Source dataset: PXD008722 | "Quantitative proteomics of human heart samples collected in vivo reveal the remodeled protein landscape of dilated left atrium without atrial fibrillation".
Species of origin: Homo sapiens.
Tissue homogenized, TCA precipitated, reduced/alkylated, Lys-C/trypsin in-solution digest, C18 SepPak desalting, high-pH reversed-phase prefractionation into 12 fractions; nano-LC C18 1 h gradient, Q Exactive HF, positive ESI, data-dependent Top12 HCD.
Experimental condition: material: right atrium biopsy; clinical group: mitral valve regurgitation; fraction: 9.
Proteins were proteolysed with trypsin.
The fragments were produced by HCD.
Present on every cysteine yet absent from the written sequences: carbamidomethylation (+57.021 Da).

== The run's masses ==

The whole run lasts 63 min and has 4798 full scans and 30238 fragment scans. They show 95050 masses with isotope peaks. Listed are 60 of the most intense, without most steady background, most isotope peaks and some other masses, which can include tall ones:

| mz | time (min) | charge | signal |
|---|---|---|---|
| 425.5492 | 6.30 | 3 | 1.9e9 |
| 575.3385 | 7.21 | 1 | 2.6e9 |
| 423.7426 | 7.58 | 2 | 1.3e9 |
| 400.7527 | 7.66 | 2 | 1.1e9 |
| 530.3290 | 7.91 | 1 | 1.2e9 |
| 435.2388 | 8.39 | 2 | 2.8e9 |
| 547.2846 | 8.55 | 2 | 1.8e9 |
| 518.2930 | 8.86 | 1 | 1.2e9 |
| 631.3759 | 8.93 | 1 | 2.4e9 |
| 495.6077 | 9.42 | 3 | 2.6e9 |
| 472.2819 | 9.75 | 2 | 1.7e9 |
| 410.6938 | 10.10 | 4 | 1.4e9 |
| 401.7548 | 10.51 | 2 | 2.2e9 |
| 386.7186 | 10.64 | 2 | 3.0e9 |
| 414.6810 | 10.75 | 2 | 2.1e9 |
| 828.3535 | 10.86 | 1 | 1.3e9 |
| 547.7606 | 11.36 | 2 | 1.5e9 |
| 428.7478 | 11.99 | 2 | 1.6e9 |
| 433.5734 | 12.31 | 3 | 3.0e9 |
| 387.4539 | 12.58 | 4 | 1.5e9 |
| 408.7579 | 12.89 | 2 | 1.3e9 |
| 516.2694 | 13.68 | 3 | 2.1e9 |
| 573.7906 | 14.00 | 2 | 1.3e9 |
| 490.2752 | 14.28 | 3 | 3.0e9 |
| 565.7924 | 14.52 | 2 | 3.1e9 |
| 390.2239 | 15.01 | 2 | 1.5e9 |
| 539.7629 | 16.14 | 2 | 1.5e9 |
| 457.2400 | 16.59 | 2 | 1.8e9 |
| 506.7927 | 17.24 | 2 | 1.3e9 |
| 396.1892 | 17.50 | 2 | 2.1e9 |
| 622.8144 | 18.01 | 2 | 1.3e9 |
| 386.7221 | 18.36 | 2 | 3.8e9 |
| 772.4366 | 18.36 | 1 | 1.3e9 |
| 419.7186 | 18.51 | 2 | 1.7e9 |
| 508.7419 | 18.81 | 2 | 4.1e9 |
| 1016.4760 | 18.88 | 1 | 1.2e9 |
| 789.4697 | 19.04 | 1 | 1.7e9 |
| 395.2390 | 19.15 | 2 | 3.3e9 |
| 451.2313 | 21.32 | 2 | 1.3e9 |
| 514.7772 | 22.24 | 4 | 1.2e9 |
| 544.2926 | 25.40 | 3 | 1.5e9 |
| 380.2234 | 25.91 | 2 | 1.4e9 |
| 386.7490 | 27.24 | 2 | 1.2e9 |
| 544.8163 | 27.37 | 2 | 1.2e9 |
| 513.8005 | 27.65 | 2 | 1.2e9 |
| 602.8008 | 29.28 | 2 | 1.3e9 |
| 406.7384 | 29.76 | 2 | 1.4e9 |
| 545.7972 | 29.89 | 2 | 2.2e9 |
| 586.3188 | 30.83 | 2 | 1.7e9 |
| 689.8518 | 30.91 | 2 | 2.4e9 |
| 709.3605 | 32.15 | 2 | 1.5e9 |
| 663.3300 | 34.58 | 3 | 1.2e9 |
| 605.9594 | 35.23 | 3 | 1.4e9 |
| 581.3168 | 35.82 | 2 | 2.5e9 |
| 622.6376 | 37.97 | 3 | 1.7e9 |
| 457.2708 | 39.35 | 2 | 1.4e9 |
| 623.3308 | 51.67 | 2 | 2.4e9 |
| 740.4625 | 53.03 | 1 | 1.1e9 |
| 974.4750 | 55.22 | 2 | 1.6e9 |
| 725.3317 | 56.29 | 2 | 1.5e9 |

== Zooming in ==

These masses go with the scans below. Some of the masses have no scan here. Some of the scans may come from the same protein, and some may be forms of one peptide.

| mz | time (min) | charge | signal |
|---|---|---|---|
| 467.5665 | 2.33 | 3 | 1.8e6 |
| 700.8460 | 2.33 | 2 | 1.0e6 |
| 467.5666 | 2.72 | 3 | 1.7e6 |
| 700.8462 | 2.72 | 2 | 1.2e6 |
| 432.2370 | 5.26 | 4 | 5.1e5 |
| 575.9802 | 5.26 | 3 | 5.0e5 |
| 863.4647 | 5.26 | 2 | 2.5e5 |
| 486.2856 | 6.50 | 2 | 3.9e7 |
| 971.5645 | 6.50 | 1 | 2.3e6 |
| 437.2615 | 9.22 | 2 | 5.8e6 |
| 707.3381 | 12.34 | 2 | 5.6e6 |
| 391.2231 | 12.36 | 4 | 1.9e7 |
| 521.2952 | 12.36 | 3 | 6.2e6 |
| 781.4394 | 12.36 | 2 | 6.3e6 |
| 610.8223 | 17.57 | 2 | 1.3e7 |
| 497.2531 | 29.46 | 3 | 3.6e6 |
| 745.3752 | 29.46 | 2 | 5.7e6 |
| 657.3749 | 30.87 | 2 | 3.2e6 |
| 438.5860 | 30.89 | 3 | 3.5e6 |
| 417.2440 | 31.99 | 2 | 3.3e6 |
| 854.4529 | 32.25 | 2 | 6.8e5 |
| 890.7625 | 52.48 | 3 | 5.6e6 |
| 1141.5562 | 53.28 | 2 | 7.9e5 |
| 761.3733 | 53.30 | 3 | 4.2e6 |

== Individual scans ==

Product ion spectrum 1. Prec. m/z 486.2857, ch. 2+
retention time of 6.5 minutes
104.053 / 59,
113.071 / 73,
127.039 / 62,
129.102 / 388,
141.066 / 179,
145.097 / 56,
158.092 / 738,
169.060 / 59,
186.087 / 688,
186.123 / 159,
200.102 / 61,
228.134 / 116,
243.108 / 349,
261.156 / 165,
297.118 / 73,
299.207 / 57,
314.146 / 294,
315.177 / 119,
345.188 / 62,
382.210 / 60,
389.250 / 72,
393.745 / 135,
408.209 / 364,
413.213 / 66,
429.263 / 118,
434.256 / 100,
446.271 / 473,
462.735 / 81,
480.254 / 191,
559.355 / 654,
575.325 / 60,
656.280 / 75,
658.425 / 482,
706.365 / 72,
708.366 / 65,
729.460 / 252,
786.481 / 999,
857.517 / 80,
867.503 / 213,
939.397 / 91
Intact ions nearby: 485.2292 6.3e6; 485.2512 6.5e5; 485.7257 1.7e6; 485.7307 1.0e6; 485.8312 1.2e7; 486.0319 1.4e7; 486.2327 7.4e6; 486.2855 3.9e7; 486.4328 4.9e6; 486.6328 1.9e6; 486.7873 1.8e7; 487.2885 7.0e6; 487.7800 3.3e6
Potential peptides:
1. NAGAVIGKGGK: confident, 99%
Explained peaks:
261.156  y3
389.250  y4
446.271  y5
559.355  y6
658.425  y7
729.460  y8
786.481  y9
393.745  y9^2+
857.517  y10
429.263  y10^2+
186.087  b2
243.108  b3
314.146  b4
413.213  b5
129.102  y1-18
186.123  y2-18
169.060  b2-17
297.118  b4-17
158.092  a2
200.102  internal AGA
228.134  internal GAV
299.207  internal IGK

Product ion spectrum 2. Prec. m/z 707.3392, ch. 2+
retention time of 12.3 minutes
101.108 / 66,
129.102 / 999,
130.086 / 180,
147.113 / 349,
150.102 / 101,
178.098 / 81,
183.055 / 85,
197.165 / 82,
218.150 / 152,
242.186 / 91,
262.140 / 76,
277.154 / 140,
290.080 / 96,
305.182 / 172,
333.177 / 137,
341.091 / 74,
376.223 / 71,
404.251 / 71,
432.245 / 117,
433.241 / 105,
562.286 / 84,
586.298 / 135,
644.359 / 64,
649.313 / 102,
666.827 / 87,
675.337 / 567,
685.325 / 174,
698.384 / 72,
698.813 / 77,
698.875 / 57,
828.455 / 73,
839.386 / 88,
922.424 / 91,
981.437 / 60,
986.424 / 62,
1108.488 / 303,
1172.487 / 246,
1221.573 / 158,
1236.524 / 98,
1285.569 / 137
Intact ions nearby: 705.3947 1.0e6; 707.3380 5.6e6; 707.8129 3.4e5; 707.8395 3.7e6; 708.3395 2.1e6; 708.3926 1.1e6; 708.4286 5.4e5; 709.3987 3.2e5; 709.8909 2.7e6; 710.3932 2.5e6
Potential peptides:
1. KLGEM[+15.9949]W[+3.9949]SEQSAK: probable, 90%
Explained peaks:
147.113  y1
218.150  y2
305.182  y3
433.241  y4
562.286  y5
649.313  y6
839.386  y7
986.424  y8
1172.487  y10
1285.569  y11
242.186  b2
981.437  b8
129.102  y1-18
130.086  y1-17
922.424  y8-64
1108.488  y10-64
1221.573  y11-64
101.108  a1
675.337  p-64^2+

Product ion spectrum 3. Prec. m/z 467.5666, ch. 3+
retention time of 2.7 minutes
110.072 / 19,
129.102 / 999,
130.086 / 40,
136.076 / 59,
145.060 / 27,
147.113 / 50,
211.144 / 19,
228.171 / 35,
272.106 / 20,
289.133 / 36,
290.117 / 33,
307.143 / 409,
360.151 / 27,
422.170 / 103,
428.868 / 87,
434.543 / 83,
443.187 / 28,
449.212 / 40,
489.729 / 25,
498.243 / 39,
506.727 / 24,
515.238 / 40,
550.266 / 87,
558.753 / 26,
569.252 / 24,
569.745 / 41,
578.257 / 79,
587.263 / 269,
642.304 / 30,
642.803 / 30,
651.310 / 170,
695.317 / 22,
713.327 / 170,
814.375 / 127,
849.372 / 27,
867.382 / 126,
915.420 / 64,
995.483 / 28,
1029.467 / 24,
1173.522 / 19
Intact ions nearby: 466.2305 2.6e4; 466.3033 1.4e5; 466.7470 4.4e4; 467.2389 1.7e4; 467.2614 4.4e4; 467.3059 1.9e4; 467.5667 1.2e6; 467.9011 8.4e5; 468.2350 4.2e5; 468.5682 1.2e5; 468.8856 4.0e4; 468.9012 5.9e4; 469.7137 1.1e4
Potential peptides:
1. VKGSNTTYKDCK: confident, 99%
Explained peaks:
147.113  y1
307.143  y2
422.170  y3
550.266  y4
713.327  y5
814.375  y6
915.420  y7
1029.467  y8
515.238  y8^2+
558.753  y9^2+
1173.522  y10
587.263  y10^2+
651.310  y11^2+
434.543  y11^3+
228.171  b2
129.102  y1-18
130.086  y1-17
289.133  y2-18
290.117  y2-17
695.317  y5-18
449.212  y7-18^2+
506.727  y8-17^2+
578.257  y10-18^2+
642.304  y11-18^2+
642.803  y11-17^2+
211.144  b2-17
145.060  internal GS
360.151  internal GSNT
136.076  immonium Y

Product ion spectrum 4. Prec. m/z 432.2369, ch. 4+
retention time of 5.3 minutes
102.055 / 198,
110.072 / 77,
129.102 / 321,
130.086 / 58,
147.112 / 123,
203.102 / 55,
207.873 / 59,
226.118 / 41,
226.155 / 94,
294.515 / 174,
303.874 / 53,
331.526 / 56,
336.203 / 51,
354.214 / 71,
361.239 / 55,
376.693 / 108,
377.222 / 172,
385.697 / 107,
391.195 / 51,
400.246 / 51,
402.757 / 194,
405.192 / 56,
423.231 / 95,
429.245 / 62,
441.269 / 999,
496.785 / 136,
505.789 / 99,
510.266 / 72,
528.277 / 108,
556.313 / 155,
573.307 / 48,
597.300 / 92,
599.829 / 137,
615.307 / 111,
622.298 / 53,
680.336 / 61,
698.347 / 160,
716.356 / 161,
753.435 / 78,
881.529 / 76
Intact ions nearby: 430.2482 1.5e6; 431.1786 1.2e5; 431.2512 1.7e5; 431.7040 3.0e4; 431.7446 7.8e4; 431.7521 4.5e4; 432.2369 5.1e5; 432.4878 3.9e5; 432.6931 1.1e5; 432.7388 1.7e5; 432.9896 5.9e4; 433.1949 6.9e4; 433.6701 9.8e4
Potential peptides:
1. KPQSSSTEPARKPGQK: confident, 99%
Explained peaks:
147.112  y1
429.245  y4
881.529  y8
441.269  y8^2+
294.515  y8^3+
505.789  y9^2+
556.313  y10^2+
599.829  y11^2+
226.155  b2
354.214  b3
528.277  b5
615.307  b6
716.356  b7
129.102  y1-18
130.086  y1-17
496.785  y9-18^2+
336.203  b3-18
423.231  b4-18
510.266  b5-18
597.300  b6-18
698.347  b7-18
226.118  internal PQ
102.055  immonium E

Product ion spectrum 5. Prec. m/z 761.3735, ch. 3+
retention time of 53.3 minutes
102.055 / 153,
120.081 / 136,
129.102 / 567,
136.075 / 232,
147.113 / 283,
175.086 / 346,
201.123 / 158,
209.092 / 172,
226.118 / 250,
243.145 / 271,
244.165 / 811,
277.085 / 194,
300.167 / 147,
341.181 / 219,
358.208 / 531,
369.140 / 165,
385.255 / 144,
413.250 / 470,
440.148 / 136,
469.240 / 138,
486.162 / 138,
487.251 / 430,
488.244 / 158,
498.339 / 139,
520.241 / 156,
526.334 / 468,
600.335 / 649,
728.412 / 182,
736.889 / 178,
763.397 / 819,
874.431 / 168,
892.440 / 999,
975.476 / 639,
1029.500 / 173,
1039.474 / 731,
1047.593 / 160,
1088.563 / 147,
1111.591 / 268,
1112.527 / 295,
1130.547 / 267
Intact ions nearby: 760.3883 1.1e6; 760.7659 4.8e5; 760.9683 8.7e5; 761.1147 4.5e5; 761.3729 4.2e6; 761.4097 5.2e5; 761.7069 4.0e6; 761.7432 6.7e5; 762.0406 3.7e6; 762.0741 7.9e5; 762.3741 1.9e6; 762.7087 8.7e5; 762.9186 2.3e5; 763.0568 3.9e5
Potential peptides:
1. NKGIIW[+15.9949]GEDTLM[+15.9949]EYLENPK: probable, 90%
Explained peaks:
147.113  y1
244.165  y2
358.208  y3
487.251  y4
600.335  y5
763.397  y6
892.440  y7
1039.474  y8
520.241  y8^2+
243.145  b2
300.167  b3
413.250  b4
526.334  b5
728.412  b6
1029.500  b9
1130.547  b10
129.102  y1-18
341.181  y3-17
469.240  y4-18
874.431  y7-18
975.476  y8-64
488.244  y8-64^2+
1088.563  y9-64
226.118  b2-17
1112.527  b10-18
385.255  a4
498.339  a5
277.085  internal M[+15.9949]E
440.148  internal M[+15.9949]EY
102.055  immonium E
136.075  immonium Y

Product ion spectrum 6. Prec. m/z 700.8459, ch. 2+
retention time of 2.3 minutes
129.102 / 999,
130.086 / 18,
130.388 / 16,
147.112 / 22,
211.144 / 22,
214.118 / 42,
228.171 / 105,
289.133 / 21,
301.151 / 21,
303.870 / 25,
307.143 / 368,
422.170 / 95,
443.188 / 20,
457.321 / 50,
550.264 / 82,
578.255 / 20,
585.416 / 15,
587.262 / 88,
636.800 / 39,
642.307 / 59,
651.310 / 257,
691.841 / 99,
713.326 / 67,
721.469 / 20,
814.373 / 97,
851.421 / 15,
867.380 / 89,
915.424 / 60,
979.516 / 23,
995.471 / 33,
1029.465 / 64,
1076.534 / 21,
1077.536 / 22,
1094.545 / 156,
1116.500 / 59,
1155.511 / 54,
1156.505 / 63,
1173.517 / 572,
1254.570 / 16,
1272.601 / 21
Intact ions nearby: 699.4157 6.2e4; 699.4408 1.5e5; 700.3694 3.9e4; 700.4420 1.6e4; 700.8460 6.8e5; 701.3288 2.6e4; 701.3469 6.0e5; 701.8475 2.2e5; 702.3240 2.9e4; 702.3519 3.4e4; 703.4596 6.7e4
Same neutral mass as scan 3, at another charge and at about the same time. The peaks in common include scan 3's y4, y5, y6, y7, y8, y10, y10^2+ and y11^2+.
Potential peptides:
1. VKGSNTTYKDCK: confident, 99%
Explained peaks:
147.112  y1
307.143  y2
422.170  y3
550.264  y4
713.326  y5
814.373  y6
915.424  y7
1029.465  y8
1116.500  y9
1173.517  y10
587.262  y10^2+
651.310  y11^2+
228.171  b2
851.421  b8
979.516  b9
1094.545  b10
1254.570  b11
129.102  y1-18
130.086  y1-17
289.133  y2-18
1155.511  y10-18
578.255  y10-18^2+
642.307  y11-18^2+
211.144  b2-17
1076.534  b10-18
691.841  p-18^2+
1077.536  b10-18 13C
1156.505  y10-18 13C

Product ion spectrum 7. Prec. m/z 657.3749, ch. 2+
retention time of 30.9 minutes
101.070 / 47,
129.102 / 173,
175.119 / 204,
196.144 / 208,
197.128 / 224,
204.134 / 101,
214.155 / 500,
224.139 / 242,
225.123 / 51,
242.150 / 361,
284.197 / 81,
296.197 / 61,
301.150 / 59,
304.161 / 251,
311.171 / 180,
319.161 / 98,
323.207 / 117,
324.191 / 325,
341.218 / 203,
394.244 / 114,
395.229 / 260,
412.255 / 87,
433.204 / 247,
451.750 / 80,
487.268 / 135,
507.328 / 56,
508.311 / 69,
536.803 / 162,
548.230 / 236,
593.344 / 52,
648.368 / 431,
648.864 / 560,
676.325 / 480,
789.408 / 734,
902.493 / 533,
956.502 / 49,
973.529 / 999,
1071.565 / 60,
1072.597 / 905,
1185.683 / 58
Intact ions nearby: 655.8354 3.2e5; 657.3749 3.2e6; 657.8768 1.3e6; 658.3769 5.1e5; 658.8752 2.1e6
Potential peptides:
1. QLVALLKDEER: confident, 99%
Explained peaks:
175.119  y1
304.161  y2
433.204  y3
548.230  y4
676.325  y5
789.408  y6
902.493  y7
451.750  y7^2+
973.529  y8
487.268  y8^2+
1072.597  y9
536.803  y9^2+
1185.683  y10
593.344  y10^2+
242.150  b2
341.218  b3
412.255  b4
956.502  y8-17
224.139  b2-18
225.123  b2-17
323.207  b3-18
324.191  b3-17
394.244  b4-18
395.229  b4-17
507.328  b5-18
508.311  b5-17
101.070  a1
214.155  a2
648.368  p-18^2+
648.864  p-17^2+
284.197  internal LVA

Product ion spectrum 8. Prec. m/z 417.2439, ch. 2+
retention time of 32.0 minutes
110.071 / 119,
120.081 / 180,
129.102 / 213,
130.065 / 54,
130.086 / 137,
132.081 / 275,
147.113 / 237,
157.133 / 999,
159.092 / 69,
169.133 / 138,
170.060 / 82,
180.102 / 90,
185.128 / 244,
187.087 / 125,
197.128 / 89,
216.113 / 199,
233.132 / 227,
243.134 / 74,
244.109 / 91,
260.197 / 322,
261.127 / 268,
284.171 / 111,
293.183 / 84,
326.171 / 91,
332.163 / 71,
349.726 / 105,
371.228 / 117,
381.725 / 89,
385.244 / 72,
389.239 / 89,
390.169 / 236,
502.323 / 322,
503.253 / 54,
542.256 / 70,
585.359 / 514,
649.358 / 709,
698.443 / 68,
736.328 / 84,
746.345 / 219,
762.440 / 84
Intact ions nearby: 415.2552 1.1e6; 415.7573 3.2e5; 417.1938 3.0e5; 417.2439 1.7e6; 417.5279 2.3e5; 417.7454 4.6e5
Potential peptides:
1. ALM[+15.9949]LELK: confident, 99%
Explained peaks:
147.113  y1
260.197  y2
389.239  y3
502.323  y4
649.358  y5
762.440  y6
381.725  y6^2+
185.128  b2
332.163  b3
129.102  y1-18
130.086  y1-17
371.228  y3-18
585.359  y5-64
698.443  y6-64
349.726  y6-64^2+
157.133  a2
385.244  p-64^2+
233.132  internal LM[+15.9949]-28
243.134  internal LE
261.127  internal LM[+15.9949]
390.169  internal M[+15.9949]LE
503.253  internal LM[+15.9949]LE

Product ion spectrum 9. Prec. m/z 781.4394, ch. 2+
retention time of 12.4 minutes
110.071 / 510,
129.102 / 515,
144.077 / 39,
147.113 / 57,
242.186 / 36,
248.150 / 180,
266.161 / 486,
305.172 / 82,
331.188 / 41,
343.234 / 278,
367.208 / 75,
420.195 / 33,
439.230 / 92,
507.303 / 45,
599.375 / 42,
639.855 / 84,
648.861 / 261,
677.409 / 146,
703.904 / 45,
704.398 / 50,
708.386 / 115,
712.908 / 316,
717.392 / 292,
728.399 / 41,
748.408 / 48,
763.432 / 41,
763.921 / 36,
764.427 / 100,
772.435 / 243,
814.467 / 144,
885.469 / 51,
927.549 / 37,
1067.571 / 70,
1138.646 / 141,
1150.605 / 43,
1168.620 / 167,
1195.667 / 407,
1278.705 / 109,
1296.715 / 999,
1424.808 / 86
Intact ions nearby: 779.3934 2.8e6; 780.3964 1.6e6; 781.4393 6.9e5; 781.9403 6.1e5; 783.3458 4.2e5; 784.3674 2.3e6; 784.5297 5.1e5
Potential peptides:
1. HKTGPNLHGLFGRK: confident, 99%
Explained peaks:
147.113  y1
507.303  y4
677.409  y6
814.467  y7
927.549  y8
1138.646  y10
1195.667  y11
1296.715  y12
648.861  y12^2+
1424.808  y13
712.908  y13^2+
266.161  b2
367.208  b3
748.408  b7
885.469  b8
708.386  b13^2+
129.102  y1-18
1278.705  y12-18
639.855  y12-18^2+
703.904  y13-18^2+
704.398  y13-17^2+
248.150  b2-18
772.435  p-18^2+
110.071  immonium H

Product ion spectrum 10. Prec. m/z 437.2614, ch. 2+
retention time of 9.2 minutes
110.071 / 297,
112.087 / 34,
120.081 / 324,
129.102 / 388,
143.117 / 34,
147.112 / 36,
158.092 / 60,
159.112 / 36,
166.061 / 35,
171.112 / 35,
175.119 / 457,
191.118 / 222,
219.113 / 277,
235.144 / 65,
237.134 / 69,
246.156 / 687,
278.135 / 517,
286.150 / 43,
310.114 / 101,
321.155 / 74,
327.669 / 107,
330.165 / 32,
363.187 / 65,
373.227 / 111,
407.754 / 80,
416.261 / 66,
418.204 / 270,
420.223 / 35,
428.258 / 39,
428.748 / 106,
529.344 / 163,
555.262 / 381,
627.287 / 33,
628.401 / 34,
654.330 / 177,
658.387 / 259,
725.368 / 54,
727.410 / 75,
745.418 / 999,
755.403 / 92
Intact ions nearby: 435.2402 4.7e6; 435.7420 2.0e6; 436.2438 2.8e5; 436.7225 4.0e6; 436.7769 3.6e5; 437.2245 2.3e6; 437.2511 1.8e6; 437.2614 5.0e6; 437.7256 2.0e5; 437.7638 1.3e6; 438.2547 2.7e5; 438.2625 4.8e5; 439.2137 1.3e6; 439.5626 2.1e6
Potential peptides:
1. KSELLQR: confident, 99%
Explained peaks:
175.119  y1
416.261  y3
529.344  y4
658.387  y5
745.418  y6
158.092  y1-17
286.150  y2-17
727.410  y6-18
428.258  p-18^2+
428.748  p-17^2+
330.165  internal SEL
112.087  immonium R-17
Likely also present: FAVHGDAR [z=2] - b2 219.113, y2 246.156, y4 418.204, y5 555.262, b6 627.287, y6 654.330, y7 725.368

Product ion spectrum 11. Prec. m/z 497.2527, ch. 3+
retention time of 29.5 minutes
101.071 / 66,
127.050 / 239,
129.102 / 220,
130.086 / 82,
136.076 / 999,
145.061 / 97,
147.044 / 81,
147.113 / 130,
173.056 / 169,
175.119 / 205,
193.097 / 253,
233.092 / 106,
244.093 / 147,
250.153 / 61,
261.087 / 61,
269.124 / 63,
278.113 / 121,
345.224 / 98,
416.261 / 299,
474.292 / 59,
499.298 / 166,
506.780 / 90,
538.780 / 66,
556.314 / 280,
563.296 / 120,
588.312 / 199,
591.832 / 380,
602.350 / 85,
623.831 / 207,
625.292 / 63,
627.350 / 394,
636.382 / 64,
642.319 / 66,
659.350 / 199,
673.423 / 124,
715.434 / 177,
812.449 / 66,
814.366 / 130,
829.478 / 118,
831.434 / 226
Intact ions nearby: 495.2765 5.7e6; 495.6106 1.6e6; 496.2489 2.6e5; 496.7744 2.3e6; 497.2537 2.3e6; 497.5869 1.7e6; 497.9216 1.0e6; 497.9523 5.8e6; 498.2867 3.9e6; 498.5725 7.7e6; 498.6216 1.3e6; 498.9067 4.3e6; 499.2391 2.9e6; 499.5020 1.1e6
Potential peptides:
1. GDAAVRDELM[+15.9949]AAVR: confident, 99%
Explained peaks:
175.119  y1
345.224  y3
416.261  y4
563.296  y5
538.780  y9^2+
588.312  y10^2+
623.831  y11^2+
659.350  y12^2+
173.056  b2
244.093  b3
814.366  b8
499.298  y5-64
506.780  y9-64^2+
556.314  y10-64^2+
591.832  y11-64^2+
627.350  y12-64^2+
145.061  a2

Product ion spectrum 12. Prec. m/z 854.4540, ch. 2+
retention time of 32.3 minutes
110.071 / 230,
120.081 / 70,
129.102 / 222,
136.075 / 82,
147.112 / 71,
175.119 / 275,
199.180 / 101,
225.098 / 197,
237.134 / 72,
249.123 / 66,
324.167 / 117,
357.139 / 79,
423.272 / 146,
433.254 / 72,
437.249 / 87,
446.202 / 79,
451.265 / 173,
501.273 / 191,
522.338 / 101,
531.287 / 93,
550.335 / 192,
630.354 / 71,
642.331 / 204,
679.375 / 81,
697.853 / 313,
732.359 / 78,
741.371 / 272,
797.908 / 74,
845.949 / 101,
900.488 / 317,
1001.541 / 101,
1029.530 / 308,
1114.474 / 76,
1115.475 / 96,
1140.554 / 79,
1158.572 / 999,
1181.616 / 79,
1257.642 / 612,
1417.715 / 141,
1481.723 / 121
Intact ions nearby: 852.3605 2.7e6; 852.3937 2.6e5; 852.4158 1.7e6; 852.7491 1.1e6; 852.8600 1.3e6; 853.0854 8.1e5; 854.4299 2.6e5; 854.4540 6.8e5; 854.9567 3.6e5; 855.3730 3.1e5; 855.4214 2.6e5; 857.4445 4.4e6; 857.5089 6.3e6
Potential peptides:
1. ILSHVEEGNVVQLDR: confident, 99%
Explained peaks:
175.119  y1
531.287  y4
630.354  y5
900.488  y8
1029.530  y9
1158.572  y10
1257.642  y11
697.853  y12^2+
1481.723  y13
741.371  y13^2+
797.908  y14^2+
451.265  b4
550.335  b5
679.375  b6
1140.554  y10-18
732.359  y13-18^2+
433.254  b4-18
199.180  a2
423.272  a4
522.338  a5
225.098  internal SH
237.134  internal HV
324.167  internal SHV
437.249  internal LSHV
110.071  immonium H

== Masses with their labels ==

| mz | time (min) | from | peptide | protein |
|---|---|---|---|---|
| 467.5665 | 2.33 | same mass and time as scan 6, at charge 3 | VKGSNTTYKDCK | AAMDC |
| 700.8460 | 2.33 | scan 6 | VKGSNTTYKDCK | AAMDC |
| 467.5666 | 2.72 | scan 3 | VKGSNTTYKDCK | AAMDC |
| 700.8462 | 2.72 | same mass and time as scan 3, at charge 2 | VKGSNTTYKDCK | AAMDC |
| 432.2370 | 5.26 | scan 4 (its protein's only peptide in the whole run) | KPQSSSTEPARKPGQK | HDGFL2 (rests on one peptide) |
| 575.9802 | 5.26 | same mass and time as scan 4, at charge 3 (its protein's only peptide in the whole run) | KPQSSSTEPARKPGQK | HDGFL2 (rests on one peptide) |
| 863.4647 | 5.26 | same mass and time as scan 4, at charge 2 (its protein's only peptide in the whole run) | KPQSSSTEPARKPGQK | HDGFL2 (rests on one peptide) |
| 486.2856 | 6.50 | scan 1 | NAGAVIGKGGK | HNRNPK |
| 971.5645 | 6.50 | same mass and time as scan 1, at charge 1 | NAGAVIGKGGK | HNRNPK |
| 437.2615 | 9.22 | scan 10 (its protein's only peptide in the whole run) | KSELLQR | TRIM63 (rests on one peptide) |
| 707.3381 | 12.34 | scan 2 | KLGEM[+15.9949]W[+3.9949]SEQSAK | HMGB2 |
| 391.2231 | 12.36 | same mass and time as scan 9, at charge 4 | HKTGPNLHGLFGRK | CYCS |
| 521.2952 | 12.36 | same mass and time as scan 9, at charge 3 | HKTGPNLHGLFGRK | CYCS |
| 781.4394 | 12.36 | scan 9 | HKTGPNLHGLFGRK | CYCS |
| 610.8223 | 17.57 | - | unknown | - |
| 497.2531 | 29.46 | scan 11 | GDAAVRDELM[+15.9949]AAVR | PSMD6 |
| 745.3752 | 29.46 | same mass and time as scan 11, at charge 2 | GDAAVRDELM[+15.9949]AAVR | PSMD6 |
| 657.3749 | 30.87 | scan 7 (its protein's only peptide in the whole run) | QLVALLKDEER | EPN2 (rests on one peptide) |
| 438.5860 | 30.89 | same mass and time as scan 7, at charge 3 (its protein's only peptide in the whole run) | QLVALLKDEER | EPN2 (rests on one peptide) |
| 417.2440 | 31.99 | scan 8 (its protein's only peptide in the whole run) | ALM[+15.9949]LELK | UBE2R2 (rests on one peptide) |
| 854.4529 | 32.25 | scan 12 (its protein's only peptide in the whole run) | ILSHVEEGNVVQLDR | DGKZ (rests on one peptide) |
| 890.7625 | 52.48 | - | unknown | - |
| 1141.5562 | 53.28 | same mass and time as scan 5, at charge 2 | NKGIIW[+15.9949]GEDTLM[+15.9949]EYLENPK | CYCS |
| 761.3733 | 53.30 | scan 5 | NKGIIW[+15.9949]GEDTLM[+15.9949]EYLENPK | CYCS |

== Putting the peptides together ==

- Scans 5 and 9: 2 peptides of Cytochrome c (CYCS, P99999). These scans cover residues 27-40 and 55-73 of its 105 residues.